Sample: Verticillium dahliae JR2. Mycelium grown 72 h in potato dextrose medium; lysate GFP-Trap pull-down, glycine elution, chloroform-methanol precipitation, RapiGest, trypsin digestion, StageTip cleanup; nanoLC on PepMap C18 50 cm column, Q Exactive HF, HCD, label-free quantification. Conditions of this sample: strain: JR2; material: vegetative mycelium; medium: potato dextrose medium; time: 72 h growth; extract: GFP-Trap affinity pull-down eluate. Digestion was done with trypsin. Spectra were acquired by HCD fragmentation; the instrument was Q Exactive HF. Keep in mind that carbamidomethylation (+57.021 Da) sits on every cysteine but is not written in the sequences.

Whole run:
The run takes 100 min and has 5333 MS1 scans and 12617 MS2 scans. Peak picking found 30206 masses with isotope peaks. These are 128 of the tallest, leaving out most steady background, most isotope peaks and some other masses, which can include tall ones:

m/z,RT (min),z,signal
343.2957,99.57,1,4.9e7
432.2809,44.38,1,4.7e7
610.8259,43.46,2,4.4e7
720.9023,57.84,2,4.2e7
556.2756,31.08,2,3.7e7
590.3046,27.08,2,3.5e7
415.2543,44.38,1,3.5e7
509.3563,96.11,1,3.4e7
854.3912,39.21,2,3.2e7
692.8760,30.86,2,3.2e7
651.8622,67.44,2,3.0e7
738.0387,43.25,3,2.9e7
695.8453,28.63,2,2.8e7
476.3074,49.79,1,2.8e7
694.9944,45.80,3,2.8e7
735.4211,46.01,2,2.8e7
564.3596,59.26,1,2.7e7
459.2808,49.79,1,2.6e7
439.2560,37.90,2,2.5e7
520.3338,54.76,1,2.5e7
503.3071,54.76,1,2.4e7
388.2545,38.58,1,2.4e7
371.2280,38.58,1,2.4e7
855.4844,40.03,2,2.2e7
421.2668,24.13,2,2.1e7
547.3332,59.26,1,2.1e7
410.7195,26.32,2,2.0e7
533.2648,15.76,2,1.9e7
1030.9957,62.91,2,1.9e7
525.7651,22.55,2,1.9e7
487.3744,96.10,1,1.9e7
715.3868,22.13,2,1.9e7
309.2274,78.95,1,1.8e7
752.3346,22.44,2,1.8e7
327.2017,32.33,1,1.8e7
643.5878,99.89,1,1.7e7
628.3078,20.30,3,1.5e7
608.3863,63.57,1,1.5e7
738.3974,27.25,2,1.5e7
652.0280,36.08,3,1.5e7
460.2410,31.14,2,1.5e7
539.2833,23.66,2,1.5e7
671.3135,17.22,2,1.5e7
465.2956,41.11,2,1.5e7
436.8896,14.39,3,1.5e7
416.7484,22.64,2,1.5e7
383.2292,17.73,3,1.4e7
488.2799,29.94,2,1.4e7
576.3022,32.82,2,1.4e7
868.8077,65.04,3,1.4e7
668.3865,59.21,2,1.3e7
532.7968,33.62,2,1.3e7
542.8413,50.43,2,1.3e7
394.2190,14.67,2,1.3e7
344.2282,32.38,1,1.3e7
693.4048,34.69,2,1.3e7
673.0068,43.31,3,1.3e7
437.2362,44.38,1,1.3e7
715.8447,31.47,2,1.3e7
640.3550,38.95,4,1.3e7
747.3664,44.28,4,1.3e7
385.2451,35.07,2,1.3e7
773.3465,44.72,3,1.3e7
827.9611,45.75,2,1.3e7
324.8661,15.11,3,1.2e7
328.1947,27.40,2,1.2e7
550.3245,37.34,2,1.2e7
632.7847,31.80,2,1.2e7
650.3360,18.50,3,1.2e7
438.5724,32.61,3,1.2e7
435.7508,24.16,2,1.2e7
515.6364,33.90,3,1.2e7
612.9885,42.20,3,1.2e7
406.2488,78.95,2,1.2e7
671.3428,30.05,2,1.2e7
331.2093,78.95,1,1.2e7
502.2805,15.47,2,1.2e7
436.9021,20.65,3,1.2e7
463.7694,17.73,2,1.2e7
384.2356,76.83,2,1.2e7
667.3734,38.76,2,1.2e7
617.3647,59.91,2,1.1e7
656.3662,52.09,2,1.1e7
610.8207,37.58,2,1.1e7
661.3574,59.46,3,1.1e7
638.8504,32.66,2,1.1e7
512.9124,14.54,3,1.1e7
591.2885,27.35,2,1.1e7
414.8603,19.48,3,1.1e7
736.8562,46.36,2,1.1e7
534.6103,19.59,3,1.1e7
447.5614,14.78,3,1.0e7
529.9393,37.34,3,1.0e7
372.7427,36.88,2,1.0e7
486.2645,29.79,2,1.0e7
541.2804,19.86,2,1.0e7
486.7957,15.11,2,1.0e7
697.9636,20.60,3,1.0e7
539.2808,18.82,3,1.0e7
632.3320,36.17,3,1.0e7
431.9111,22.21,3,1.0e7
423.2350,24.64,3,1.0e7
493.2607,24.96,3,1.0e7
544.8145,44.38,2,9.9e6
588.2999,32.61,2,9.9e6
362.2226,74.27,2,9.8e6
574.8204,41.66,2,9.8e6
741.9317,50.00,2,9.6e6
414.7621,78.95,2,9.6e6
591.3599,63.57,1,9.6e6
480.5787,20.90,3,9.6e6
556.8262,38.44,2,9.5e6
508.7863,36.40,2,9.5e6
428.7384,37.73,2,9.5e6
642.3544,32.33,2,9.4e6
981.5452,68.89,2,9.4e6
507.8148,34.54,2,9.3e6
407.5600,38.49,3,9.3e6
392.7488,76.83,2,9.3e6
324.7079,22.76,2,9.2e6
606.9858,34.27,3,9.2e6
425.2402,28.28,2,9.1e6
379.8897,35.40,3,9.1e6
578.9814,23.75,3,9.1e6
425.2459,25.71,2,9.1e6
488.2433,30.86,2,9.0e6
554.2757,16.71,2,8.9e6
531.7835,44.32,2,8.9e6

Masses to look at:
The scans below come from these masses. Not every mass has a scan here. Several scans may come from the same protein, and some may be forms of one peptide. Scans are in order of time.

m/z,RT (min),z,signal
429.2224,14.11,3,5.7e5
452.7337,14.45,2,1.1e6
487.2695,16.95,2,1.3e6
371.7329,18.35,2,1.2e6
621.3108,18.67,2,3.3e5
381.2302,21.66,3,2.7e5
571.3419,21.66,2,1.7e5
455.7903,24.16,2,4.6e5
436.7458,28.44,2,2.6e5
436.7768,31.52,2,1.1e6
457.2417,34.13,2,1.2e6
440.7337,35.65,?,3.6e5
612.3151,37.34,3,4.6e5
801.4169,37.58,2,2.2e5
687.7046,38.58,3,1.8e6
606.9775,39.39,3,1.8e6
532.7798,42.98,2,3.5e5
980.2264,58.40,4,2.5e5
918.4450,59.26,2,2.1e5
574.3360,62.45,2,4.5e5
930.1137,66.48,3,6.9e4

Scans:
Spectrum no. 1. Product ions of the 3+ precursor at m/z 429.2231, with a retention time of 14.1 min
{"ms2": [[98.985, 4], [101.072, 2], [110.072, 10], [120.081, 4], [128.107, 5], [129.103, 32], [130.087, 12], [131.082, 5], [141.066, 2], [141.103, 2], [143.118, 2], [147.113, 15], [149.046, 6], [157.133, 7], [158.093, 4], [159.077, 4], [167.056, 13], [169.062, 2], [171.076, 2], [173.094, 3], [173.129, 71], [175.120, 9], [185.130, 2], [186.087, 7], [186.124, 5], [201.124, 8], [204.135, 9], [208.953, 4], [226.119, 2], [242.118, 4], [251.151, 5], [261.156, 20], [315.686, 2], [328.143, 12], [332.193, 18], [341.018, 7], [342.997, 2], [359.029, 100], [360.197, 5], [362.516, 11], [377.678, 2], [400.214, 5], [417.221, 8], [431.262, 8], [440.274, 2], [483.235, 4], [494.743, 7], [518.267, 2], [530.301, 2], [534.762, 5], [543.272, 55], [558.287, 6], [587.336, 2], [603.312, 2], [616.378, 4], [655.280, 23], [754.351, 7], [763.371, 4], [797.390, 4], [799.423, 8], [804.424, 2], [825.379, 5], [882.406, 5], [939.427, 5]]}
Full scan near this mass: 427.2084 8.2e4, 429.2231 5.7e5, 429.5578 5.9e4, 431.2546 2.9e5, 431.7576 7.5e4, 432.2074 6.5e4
Match: SIPGRGDGDVAGGK [secure, 99%]
Explained peaks: y(1)-H2O = 129.103 | y(1)-NH3 = 130.087 | y(3) 2+ = 131.082 | y(1) = 147.113 | a(2) = 173.129 | AGG internal = 186.087 | y(2)-H2O = 186.124 | b(2) = 201.124 | y(2) = 204.135 | y(3) = 261.156 | y(4) = 332.193 | y(12) 3+ = 362.516 | y(13) 3+ = 400.214 | y(5) = 431.262 | PGRGD internal = 483.235 | y(11) 2+ = 494.743 | y(12)-NH3 2+ = 534.762 | y(12) 2+ = 543.272 | y(7) = 603.312

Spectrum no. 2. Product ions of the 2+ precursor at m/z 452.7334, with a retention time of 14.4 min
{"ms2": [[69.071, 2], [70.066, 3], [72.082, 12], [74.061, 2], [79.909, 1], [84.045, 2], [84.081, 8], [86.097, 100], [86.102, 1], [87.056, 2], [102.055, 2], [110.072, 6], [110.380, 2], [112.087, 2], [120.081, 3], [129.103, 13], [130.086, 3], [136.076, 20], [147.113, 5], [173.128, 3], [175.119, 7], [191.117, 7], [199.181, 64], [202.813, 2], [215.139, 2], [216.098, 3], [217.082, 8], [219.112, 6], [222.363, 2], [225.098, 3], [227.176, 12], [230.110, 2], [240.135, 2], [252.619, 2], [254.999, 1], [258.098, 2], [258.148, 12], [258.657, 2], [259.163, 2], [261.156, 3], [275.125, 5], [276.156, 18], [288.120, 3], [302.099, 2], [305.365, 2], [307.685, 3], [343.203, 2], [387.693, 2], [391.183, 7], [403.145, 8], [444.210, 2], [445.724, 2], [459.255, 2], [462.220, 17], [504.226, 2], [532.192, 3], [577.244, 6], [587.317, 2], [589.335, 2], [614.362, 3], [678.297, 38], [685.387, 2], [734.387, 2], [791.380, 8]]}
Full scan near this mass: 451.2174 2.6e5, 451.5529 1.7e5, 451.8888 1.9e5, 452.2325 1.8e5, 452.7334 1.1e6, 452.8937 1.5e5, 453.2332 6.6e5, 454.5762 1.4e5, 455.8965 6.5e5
Match: IITDADEK [probable, 90%]
Explained peaks: Imm-T = 74.061 | Imm-E-H2O = 84.045 | Imm-K-NH3 = 84.081 | Imm-L/I = 86.097 | Imm-E = 102.055 | y(1)-H2O = 129.103 | y(1)-NH3 = 130.086 | y(1) = 147.113 | a(2) = 199.181 | IT internal = 215.139 | TD internal = 217.082 | b(2) = 227.176 | y(2)-H2O = 258.148 | y(2) = 276.156 | TDA internal = 288.120 | DAD internal = 302.099 | y(3) = 391.183 | TDAD internal = 403.145 | y(4)-H2O = 444.210 | y(4) = 462.220 | y(5) = 577.244 | y(6) = 678.297 | y(7) = 791.380

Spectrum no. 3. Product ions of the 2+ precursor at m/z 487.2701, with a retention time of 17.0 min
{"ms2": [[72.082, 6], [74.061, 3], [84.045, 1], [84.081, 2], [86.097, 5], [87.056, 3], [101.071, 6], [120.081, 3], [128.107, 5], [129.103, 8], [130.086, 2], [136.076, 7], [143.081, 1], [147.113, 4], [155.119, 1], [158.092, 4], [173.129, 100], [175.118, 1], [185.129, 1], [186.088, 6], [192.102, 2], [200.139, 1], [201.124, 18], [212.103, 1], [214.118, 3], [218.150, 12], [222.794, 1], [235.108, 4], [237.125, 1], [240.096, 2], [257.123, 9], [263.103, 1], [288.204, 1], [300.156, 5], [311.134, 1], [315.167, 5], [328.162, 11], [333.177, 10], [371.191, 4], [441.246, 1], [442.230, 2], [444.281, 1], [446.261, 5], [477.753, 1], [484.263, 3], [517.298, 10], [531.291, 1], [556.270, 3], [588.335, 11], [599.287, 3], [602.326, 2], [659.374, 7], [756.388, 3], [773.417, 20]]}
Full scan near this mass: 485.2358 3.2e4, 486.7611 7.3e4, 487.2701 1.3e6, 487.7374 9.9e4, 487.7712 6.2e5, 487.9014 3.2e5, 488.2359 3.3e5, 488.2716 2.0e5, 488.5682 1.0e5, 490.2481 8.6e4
Match: TVNAAALDAK [secure, 99%]
Explained peaks: Imm-V = 72.082 | a(1) = 74.061 | Imm-K-NH3 = 84.081 | Imm-L/I = 86.097 | Imm-N = 87.056 | y(1)-H2O = 129.103 | y(1)-NH3 = 130.086 | AA internal = 143.081 | y(1) = 147.113 | NA-CO internal = 158.092 | a(2) = 173.129 | AL internal = 185.129 | NA internal = 186.088 | y(2)-H2O = 200.139 | b(2) = 201.124 | VN internal = 214.118 | y(2) = 218.150 | NAA internal = 257.123 | ALD internal = 300.156 | b(3) = 315.167 | NAAA internal = 328.162 | y(3) = 333.177 | AALD internal = 371.191 | y(4) = 446.261 | y(5) = 517.298 | y(6) = 588.335 | y(7) = 659.374 | b(8) = 756.388 | y(8) = 773.417

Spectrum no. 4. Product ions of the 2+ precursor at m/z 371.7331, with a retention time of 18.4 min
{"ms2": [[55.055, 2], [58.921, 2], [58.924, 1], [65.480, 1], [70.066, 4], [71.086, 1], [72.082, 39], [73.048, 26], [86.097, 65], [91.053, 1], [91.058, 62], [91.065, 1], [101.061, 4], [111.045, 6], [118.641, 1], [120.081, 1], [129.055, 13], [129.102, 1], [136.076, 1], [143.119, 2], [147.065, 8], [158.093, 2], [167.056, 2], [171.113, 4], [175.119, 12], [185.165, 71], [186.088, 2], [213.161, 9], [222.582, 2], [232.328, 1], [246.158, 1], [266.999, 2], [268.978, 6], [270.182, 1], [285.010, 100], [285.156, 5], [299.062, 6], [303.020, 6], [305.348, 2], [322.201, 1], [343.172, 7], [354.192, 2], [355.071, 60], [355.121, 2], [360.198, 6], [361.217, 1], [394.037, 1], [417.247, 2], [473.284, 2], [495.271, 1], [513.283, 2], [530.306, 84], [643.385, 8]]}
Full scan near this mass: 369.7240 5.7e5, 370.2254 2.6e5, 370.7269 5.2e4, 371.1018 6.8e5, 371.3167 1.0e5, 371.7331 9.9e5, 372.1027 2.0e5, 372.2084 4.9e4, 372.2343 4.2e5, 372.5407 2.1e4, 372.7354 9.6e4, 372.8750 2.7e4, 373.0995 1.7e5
Match: VIGINAR [secure, 99%]
Explained peaks: Imm-V = 72.082 | Imm-L/I = 86.097 | IG-CO internal = 143.119 | y(1)-NH3 = 158.093 | IG internal = 171.113 | y(1) = 175.119 | a(2) = 185.165 | NA internal = 186.088 | b(2) = 213.161 | y(2) = 246.158 | b(3) = 270.182 | GIN internal = 285.156 | y(6) 2+ = 322.201 | y(3)-NH3 = 343.172 | y(3) = 360.198 | y(4) = 473.284 | y(5)-NH3 = 513.283 | y(5) = 530.306 | y(6) = 643.385

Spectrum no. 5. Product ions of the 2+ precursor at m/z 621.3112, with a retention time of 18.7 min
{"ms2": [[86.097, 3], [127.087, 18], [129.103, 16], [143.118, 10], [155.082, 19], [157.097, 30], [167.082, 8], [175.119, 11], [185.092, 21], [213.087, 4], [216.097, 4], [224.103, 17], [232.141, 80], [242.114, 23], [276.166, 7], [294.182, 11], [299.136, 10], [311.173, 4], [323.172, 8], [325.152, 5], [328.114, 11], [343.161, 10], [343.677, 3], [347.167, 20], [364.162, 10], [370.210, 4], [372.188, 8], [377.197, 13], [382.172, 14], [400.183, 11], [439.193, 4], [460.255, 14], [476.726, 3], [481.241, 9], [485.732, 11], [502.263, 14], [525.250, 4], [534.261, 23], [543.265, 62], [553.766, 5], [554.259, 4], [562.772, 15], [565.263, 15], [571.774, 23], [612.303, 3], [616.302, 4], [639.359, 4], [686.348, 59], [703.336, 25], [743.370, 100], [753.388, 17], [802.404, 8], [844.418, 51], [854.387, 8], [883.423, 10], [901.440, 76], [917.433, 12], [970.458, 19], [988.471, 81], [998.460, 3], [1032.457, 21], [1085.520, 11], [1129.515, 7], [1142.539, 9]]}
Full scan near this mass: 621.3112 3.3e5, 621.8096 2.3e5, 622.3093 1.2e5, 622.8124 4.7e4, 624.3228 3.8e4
Match: VGPSGTGPEIDGR [secure, 99%]
Explained peaks: Imm-L/I = 86.097 | GP-CO internal = 127.087 | a(2) = 129.103 | GP internal = 155.082 | b(2) = 157.097 | PS-H2O internal = 167.082 | y(1) = 175.119 | PS internal = 185.092 | GTG internal = 216.097 | GPS-H2O internal = 224.103 | y(2) = 232.141 | GPS internal = 242.114 | GPSG internal = 299.136 | b(4)-H2O = 323.172 | PSGT internal = 343.161 | y(6) 2+ = 343.677 | y(3) = 347.167 | y(7) 2+ = 372.188 | PSGTG internal = 400.183 | y(4) = 460.255 | b(6)-H2O = 481.241 | y(10)-H2O 2+ = 485.732 | y(11)-H2O 2+ = 534.261 | y(11) 2+ = 543.265 | y(12)-H2O 2+ = 562.772 | y(12) 2+ = 571.774 | precursor-H2O 2+ = 612.303 | y(6) = 686.348 | y(7) = 743.370 | y(8) = 844.418 | y(9)-H2O = 883.423 | y(9) = 901.440 | y(10)-H2O = 970.458 | y(10) = 988.471 | y(11) = 1085.520 | y(12) = 1142.539

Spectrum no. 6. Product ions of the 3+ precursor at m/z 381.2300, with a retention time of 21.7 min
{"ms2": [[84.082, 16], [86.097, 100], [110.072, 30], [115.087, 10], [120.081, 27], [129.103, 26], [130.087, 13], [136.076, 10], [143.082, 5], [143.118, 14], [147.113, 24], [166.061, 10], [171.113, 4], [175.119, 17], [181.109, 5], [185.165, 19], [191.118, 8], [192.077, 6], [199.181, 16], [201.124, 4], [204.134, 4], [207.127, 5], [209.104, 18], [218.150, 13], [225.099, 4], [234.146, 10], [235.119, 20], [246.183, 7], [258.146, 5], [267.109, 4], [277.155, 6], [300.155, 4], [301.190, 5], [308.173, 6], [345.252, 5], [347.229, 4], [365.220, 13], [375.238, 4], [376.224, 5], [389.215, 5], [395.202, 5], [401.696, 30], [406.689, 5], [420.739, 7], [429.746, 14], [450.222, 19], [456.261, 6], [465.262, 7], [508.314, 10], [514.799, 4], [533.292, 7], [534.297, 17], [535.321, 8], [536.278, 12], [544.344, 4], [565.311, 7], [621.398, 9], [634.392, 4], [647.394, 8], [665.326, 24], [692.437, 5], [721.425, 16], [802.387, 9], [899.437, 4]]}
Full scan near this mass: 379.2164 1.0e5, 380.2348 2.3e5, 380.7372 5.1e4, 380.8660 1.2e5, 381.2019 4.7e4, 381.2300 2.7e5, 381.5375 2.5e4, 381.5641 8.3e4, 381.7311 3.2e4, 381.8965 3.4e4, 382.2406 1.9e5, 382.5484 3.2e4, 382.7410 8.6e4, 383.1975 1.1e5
Match: LVAHSVAVFAK [secure, 99%]
Explained peaks: Imm-K-NH3 = 84.082 | Imm-L/I = 86.097 | Imm-H = 110.072 | Imm-F = 120.081 | y(1)-H2O = 129.103 | y(1)-NH3 = 130.087 | VA-CO internal = 143.118 | y(1) = 147.113 | VA internal = 171.113 | AH-CO internal = 181.109 | a(2) = 185.165 | y(2)-NH3 = 201.124 | AH internal = 209.104 | y(2) = 218.150 | HS internal = 225.099 | SVA internal = 258.146 | VAH internal = 308.173 | y(3) = 365.220 | VAHS internal = 395.202 | y(8)-H2O 2+ = 420.739 | y(8) 2+ = 429.746 | y(9)-H2O 2+ = 456.261 | y(9) 2+ = 465.262 | y(10) 2+ = 514.799 | y(5) = 535.321 | y(6) = 634.392 | y(7) = 721.425

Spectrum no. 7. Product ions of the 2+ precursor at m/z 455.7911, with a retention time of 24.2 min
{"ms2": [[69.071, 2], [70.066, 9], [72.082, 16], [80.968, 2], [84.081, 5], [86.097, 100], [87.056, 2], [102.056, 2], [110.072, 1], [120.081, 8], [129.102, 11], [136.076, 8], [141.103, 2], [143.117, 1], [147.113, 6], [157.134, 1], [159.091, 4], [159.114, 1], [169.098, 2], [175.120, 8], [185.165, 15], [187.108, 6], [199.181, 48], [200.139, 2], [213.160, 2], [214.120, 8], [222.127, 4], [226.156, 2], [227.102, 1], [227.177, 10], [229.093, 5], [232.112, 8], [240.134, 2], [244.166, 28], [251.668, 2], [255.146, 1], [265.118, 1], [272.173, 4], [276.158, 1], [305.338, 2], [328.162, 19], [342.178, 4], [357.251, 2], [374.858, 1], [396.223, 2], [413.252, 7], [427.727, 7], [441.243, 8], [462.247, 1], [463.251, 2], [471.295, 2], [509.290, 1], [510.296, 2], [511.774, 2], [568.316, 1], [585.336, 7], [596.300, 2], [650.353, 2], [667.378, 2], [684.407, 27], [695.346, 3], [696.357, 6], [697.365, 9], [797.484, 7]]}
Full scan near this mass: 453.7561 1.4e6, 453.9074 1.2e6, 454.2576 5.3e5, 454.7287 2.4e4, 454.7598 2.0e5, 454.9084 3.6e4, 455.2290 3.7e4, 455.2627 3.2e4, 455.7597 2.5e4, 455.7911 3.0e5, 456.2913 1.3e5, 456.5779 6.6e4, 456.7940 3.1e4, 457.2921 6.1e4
Match: IIVNNLPK [secure, 99%]
Explained peaks: Imm-P = 70.066 | Imm-V = 72.082 | Imm-K-NH3 = 84.081 | Imm-L/I = 86.097 | Imm-N = 87.056 | y(1)-H2O = 129.102 | y(1) = 147.113 | IV-CO internal = 185.165 | a(2) = 199.181 | IV internal = 213.160 | VN internal = 214.120 | y(2)-H2O = 226.156 | b(2) = 227.177 | NN internal = 229.093 | y(2) = 244.166 | VNN internal = 328.162 | NNL internal = 342.178 | y(3) = 357.251 | IVNN internal = 441.243 | y(4) = 471.295 | y(5)-NH3 = 568.316 | y(5) = 585.336 | y(6)-NH3 = 667.378 | y(6) = 684.407 | y(7) = 797.484

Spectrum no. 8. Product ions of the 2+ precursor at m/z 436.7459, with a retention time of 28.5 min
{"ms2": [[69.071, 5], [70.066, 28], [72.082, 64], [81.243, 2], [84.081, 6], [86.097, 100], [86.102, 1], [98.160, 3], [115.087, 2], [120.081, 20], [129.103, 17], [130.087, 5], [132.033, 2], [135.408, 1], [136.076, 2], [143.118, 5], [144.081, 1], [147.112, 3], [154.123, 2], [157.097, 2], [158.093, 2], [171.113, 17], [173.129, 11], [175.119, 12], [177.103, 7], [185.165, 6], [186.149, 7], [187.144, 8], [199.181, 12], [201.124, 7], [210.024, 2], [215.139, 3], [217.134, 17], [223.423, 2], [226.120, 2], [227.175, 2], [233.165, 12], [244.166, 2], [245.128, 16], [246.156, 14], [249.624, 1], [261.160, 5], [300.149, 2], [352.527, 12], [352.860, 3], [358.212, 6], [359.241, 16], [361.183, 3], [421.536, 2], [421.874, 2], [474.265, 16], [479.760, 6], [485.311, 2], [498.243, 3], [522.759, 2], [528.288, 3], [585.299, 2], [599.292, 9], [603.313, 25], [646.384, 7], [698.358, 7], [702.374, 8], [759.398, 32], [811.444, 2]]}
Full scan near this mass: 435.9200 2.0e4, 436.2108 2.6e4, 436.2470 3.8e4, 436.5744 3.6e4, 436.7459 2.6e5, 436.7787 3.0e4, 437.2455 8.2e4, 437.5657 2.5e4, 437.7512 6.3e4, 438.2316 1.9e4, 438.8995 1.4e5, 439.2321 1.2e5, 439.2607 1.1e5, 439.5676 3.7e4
Match: IGVEDALR [secure, 99%]
Explained peaks: Imm-V = 72.082 | Imm-L/I = 86.097 | GV-CO internal = 129.103 | a(2) = 143.118 | GV internal = 157.097 | y(1)-NH3 = 158.093 | b(2) = 171.113 | y(1) = 175.119 | y(3) = 359.241 | y(4) = 474.265 | b(6) = 585.299 | y(5) = 603.313 | y(6) = 702.374 | y(7) = 759.398

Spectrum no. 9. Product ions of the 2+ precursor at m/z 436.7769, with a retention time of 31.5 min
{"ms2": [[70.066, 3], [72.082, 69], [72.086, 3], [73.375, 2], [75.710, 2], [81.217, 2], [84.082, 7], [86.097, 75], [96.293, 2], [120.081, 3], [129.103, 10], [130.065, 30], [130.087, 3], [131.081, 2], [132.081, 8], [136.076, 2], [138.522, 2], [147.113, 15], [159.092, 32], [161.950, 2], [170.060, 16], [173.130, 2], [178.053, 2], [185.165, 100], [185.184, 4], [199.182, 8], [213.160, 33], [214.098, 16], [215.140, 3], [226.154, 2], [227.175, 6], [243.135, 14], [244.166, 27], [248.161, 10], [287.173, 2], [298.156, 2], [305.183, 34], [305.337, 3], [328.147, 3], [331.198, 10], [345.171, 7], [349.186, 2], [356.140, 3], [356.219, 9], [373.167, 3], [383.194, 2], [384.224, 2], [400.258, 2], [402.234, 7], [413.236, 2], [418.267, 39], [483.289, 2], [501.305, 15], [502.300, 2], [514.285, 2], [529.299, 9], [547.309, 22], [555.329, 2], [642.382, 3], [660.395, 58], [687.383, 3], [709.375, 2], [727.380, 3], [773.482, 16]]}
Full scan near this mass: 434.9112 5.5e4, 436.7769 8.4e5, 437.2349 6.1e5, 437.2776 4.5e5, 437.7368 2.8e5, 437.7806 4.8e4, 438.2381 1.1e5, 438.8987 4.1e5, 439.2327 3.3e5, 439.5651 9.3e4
Match: VLLEIGTK [secure, 99%]
Explained peaks: Imm-V = 72.082 | Imm-K-NH3 = 84.082 | Imm-L/I = 86.097 | y(1)-H2O = 129.103 | y(1)-NH3 = 130.087 | y(1) = 147.113 | a(2) = 185.165 | LL-CO internal = 199.182 | b(2) = 213.160 | LE-CO internal = 215.140 | LL internal = 227.175 | LE internal = 243.135 | y(2) = 248.161 | y(3)-H2O = 287.173 | y(3) = 305.183 | LLE internal = 356.219 | y(4)-H2O = 400.258 | y(4) = 418.267 | y(5)-H2O = 529.299 | y(5) = 547.309 | y(6)-H2O = 642.382 | y(6) = 660.395 | y(7) = 773.482

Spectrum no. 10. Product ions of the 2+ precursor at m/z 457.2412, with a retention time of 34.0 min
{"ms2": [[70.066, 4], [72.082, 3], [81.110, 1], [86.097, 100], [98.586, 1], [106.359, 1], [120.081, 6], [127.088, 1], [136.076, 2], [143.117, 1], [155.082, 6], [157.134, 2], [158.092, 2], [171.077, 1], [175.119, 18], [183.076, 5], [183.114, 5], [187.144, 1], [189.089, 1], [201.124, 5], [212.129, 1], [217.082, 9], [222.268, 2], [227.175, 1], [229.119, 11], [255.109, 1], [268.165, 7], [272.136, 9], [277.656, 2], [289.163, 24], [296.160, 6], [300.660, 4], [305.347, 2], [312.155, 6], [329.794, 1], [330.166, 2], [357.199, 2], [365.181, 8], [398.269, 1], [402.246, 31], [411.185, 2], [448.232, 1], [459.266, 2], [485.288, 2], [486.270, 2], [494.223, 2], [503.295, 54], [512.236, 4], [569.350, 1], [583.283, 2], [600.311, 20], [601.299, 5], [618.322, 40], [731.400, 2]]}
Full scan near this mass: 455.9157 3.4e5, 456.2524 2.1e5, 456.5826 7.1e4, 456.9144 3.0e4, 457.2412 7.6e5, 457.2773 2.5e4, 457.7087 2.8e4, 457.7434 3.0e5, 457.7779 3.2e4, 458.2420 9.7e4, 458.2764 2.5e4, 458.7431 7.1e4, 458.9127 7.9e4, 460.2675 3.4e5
Match: (-17.03)-QALDTLNR [secure, 99%]
Explained peaks: Imm-L/I = 86.097 | a(2) = 155.082 | y(1)-NH3 = 158.092 | y(1) = 175.119 | b(2) = 183.076 | DT-CO internal = 189.089 | LD-CO internal = 201.124 | DT internal = 217.082 | LD internal = 229.119 | a(3) = 268.165 | y(2)-NH3 = 272.136 | y(2) = 289.163 | b(3) = 296.160 | y(5)-H2O 2+ = 300.660 | LDT-H2O internal = 312.155 | LDT internal = 330.166 | y(6)-H2O 2+ = 357.199 | y(3) = 402.246 | b(4) = 411.185 | precursor-H2O 2+ = 448.232 | y(4)-H2O = 485.288 | y(4)-NH3 = 486.270 | b(5)-H2O = 494.223 | y(4) = 503.295 | b(5) = 512.236 | y(5)-H2O = 600.311 | y(5)-NH3 = 601.299 | y(5) = 618.322 | y(6) = 731.400

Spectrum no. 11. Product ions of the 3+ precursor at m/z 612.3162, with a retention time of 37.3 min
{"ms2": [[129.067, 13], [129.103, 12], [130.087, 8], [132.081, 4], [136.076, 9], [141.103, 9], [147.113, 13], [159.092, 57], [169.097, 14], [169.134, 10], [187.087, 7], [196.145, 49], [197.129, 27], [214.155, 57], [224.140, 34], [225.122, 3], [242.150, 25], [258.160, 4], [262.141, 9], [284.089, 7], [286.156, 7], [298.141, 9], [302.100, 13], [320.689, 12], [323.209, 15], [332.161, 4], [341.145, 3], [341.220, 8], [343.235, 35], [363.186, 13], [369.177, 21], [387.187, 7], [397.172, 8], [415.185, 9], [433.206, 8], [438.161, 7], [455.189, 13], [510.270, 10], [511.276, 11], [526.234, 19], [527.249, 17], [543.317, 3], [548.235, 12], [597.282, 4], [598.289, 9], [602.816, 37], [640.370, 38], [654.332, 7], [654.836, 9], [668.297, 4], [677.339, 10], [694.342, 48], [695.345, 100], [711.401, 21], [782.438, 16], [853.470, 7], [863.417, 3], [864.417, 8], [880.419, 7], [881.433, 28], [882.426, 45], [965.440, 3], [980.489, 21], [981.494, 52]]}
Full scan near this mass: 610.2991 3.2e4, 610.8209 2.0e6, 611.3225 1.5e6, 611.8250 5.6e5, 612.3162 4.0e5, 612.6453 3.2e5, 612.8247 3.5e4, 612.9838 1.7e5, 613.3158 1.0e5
Match: EGDILPN(+0.98)GANAAAPAEPVK [favoured, 80%]; or EGDILPNGAN(+0.98)AAAPAEPVK [outside chance, 10%]
Explained peaks (best match): y(1)-H2O = 129.103 | y(1)-NH3 = 130.087 | y(1) = 147.113 | b(3)-H2O = 284.089 | b(3) = 302.100 | y(6) 2+ = 320.689 | y(3) = 343.235 | a(4) = 387.187 | b(4)-H2O = 397.172 | b(4) = 415.185 | y(11)-NH3 2+ = 511.276 | y(5) = 543.317 | y(6) = 640.370 | y(14) 2+ = 654.332 | y(14) 2+ isotope = 654.836 | y(7) = 711.401 | y(8) = 782.438 | y(9) = 853.470

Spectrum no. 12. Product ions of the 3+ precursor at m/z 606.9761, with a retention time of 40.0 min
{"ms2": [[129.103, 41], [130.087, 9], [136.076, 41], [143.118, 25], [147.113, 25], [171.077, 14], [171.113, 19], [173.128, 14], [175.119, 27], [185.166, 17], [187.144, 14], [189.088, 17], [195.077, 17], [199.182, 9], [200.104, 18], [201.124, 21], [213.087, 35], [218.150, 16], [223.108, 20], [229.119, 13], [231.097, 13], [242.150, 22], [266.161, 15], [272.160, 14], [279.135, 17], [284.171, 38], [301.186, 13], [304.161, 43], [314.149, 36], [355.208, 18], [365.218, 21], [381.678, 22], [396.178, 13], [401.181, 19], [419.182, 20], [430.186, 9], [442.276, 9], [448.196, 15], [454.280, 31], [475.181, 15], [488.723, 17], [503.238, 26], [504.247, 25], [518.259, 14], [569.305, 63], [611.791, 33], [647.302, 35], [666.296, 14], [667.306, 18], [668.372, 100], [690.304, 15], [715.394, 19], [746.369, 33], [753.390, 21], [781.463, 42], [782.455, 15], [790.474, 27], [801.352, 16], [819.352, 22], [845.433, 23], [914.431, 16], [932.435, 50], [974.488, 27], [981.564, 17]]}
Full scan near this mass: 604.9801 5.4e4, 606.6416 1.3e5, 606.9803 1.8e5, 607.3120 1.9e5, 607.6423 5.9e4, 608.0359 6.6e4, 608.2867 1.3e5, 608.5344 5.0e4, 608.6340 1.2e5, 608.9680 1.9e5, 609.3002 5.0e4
Match: KPDVLYEEVVEVDER [secure, 99%]
Explained peaks: Imm-Y = 136.076 | y(1) = 175.119 | y(2) = 304.161 | y(3)-H2O = 401.181 | y(3) = 419.182 | y(4) = 518.259 | y(5) = 647.302 | y(6) = 746.369 | b(7) = 845.433 | b(8) = 974.488

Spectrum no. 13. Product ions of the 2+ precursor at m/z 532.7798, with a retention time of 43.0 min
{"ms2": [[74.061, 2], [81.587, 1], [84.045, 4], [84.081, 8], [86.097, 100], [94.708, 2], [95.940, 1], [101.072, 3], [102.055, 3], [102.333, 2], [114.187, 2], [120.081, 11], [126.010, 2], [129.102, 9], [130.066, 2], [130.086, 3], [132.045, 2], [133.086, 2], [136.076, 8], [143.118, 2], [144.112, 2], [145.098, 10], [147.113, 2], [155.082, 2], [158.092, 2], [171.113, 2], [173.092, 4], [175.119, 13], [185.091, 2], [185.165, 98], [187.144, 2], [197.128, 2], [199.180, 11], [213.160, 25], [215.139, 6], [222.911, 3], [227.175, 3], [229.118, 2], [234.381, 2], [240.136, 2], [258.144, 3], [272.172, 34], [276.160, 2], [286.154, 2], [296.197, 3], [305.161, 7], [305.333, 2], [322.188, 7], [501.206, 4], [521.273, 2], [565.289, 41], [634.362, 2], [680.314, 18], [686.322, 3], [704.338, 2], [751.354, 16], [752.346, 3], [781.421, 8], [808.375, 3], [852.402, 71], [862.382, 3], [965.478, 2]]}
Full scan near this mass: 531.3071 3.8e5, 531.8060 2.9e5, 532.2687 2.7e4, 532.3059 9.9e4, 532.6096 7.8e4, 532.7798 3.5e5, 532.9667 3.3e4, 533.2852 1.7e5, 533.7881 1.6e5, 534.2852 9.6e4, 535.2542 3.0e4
Match: VITADGWFR [secure, 99%]
Explained peaks: Imm-T = 74.061 | Imm-L/I = 86.097 | Imm-F = 120.081 | TA-CO internal = 145.098 | TA-H2O internal = 155.082 | y(1)-NH3 = 158.092 | TA internal = 173.092 | y(1) = 175.119 | a(2) = 185.165 | IT-CO internal = 187.144 | IT-H2O internal = 197.128 | b(2) = 213.160 | IT internal = 215.139 | b(3)-H2O = 296.197 | y(2)-NH3 = 305.161 | y(2) = 322.188 | y(4) = 565.289 | y(5) = 680.314 | y(6) = 751.354 | y(7) = 852.402 | y(8) = 965.478

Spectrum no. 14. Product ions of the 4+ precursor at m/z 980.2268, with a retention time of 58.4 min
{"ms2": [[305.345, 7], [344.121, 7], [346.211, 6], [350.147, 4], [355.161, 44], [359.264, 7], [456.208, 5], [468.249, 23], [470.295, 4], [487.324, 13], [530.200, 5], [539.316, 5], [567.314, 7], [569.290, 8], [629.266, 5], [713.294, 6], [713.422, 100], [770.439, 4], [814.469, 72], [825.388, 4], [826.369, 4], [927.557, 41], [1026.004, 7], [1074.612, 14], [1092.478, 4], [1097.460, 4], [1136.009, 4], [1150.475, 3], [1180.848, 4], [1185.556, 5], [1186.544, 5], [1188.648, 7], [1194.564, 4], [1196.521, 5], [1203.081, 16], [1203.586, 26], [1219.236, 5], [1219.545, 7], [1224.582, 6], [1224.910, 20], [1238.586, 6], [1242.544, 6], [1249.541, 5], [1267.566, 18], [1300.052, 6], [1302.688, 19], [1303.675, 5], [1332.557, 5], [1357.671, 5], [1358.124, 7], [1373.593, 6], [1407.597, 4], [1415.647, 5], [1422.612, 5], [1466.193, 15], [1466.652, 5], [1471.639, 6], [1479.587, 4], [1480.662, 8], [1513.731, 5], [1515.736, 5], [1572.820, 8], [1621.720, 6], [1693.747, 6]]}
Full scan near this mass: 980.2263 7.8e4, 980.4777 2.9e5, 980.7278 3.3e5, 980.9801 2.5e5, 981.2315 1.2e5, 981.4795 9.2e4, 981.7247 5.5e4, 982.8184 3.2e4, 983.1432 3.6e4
Match: FVVDNNWITDHTAPQEPDHEGNVNNFLTPEQIVK [probable, 90%]
Explained peaks: DNN internal = 344.121 | b(3) = 346.211 | PDH internal = 350.147 | PQE internal = 355.161 | y(3) = 359.264 | TPEQ internal = 456.208 | y(4)-NH3 = 470.295 | y(4) = 487.324 | DNNW internal = 530.200 | PEQIV internal = 567.314 | y(6) = 713.422 | y(7) = 814.469 | y(8) = 927.557 | y(18) 2+ = 1026.004 | y(9) = 1074.612 | b(10)-H2O = 1186.544 | y(10) = 1188.648 | y(21)-NH3 2+ = 1194.564 | y(21) 2+ = 1203.081 | y(21) 2+ isotope = 1203.586 | y(32) 3+ = 1224.582 | b(32) 3+ = 1224.910 | y(22) 2+ = 1238.586 | b(23)-NH3 2+ = 1300.052 | y(11) = 1302.688 | y(24) 2+ = 1357.671 | b(25) 2+ = 1422.612 | b(13) = 1513.731 | y(14) = 1572.820

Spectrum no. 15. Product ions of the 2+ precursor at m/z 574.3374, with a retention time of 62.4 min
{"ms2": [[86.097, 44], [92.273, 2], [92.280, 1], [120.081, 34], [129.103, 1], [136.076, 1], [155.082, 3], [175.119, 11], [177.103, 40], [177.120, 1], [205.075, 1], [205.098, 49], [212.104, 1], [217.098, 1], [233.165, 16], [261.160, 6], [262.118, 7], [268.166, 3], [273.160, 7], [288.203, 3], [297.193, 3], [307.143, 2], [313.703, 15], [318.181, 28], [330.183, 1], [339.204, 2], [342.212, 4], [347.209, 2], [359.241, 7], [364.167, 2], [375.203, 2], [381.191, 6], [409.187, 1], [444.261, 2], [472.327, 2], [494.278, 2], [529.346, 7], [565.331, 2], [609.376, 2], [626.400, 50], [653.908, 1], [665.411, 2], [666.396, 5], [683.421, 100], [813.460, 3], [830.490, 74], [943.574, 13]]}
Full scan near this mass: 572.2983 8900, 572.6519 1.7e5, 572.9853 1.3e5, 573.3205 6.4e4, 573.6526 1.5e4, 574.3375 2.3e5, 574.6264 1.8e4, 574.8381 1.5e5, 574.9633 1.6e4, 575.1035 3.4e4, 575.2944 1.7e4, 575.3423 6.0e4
Match: GFLFGPGLALR [secure, 99%]
Explained peaks: Imm-L/I = 86.097 | Imm-F = 120.081 | GP internal = 155.082 | y(1) = 175.119 | a(2) = 177.103 | b(2) = 205.098 | GPG internal = 212.104 | FL-CO internal = 233.165 | FL internal = 261.160 | PGL internal = 268.166 | y(2) = 288.203 | y(6) 2+ = 313.703 | b(3) = 318.181 | PGLA internal = 339.204 | y(7) 2+ = 342.212 | y(3) = 359.241 | y(4) = 472.327 | y(5) = 529.346 | precursor-H2O 2+ = 565.331 | y(6)-NH3 = 609.376 | y(6) = 626.400 | y(7)-NH3 = 666.396 | y(7) = 683.421 | y(8)-NH3 = 813.460 | y(8) = 830.490 | y(9) = 943.574

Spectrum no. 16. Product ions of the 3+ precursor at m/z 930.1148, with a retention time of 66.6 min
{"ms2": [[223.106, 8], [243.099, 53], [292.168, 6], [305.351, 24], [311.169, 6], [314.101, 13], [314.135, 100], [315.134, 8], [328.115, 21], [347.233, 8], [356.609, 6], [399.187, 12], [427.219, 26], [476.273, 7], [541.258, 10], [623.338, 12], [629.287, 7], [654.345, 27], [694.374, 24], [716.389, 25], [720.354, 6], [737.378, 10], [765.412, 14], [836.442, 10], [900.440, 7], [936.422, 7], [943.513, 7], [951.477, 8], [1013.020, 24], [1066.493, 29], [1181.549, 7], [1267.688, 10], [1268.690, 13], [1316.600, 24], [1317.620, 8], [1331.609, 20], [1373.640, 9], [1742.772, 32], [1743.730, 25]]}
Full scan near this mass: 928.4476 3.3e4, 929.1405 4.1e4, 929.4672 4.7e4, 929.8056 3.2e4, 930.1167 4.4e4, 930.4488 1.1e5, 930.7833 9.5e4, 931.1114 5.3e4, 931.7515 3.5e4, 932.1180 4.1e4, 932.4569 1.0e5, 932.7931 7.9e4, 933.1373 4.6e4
Match: (+42.01)-AEALNLTYKPDDVSYDDAAAFETVK [secure, 99%]
Explained peaks: b(2) = 243.099 | b(3) = 314.135 | PDD internal = 328.115 | y(3) = 347.233 | b(4) = 427.219 | y(4) = 476.273 | b(5) = 541.258 | y(5) = 623.338 | b(6) = 654.345 | y(6) = 694.374 | b(7)-H2O = 737.378 | y(7) = 765.412 | y(8) = 836.442 | b(8)-H2O = 900.440 | y(9) = 951.477 | y(10) = 1066.493 | y(21) 2+ = 1181.549 | y(12) = 1316.600 | b(12) = 1373.640 | y(16) = 1742.772

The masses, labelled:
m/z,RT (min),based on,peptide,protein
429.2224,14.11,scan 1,SIPGRGDGDVAGGK,Eukaryotic translation initiation factor 4E-1 (A0A2J8D216)
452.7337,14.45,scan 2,IITDADEK,Uncharacterized protein (A0A2J8EWS0)
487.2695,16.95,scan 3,TVNAAALDAK,AMP-activated protein kinase glycogen-binding domain-containing protein (A0AA45AK35)
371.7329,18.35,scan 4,VIGINAR,Uncharacterized protein (A0A2J8EWS0)
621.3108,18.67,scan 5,VGPSGTGPEIDGR,Ran guanine nucleotide release factor (A0A2J8CSL4)
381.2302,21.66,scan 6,LVAHSVAVFAK,Peptide hydrolase (A0A2J8EW69)
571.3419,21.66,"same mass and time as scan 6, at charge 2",LVAHSVAVFAK,Peptide hydrolase (A0A2J8EW69)
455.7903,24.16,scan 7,IIVNNLPK,RRM domain-containing protein (A0A444S5A0)
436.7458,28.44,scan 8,IGVEDALR,NAD-dependent epimerase/dehydratase domain-containing protein (A0AA44WN35)
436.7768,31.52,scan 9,VLLEIGTK,Eukaryotic translation initiation factor 4E-1 (A0A2J8D216)
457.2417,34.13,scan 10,(-17.03)-QALDTLNR,Uncharacterized protein (A0A2J8EWS0)
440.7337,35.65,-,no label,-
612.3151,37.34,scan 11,EGDILPN(+0.98)GANAAAPAEPVK (uncertain),AMP-activated protein kinase glycogen-binding domain-containing protein (A0AA45AK35)
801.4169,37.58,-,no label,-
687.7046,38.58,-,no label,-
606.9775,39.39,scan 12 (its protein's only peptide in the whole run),KPDVLYEEVVEVDER,5-oxoprolinase (A0A2J8EXZ9) (rests on one peptide)
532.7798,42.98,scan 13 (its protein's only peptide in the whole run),VITADGWFR,AMP-dependent synthetase/ligase domain-containing protein (A0A444RTD5) (rests on one peptide)
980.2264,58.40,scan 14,FVVDNNWITDHTAPQEPDHEGNVNNFLTPEQIVK,AMP-activated protein kinase glycogen-binding domain-containing protein (A0AA45AK35)
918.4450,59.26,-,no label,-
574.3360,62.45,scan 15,GFLFGPGLALR,adenine phosphoribosyltransferase (A0A2J8E926)
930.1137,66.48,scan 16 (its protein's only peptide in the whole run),(+42.01)-AEALNLTYKPDDVSYDDAAAFETVK,Uncharacterized protein (A0AA44WB60) (rests on one peptide)

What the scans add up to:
- Scans 1 and 9: 2 peptides of Eukaryotic translation initiation factor 4E-1 (BJF96_g1116, A0A2J8D216). These scans cover residues 190-203 and 213-220 of its 255 residues.
- Scans 2, 4 and 10: 3 peptides of Uncharacterized protein (BJF96_g5466, A0A2J8EWS0). These scans cover residues 316-323, 784-791 and 806-812 of its 1052 residues.
- Scans 3, 11 and 14: 3 peptides of AMP-activated protein kinase glycogen-binding domain-containing protein (BJF96_g7066, A0AA45AK35). These scans cover residues 56-89, 255-264 and 569-587 of its 640 residues.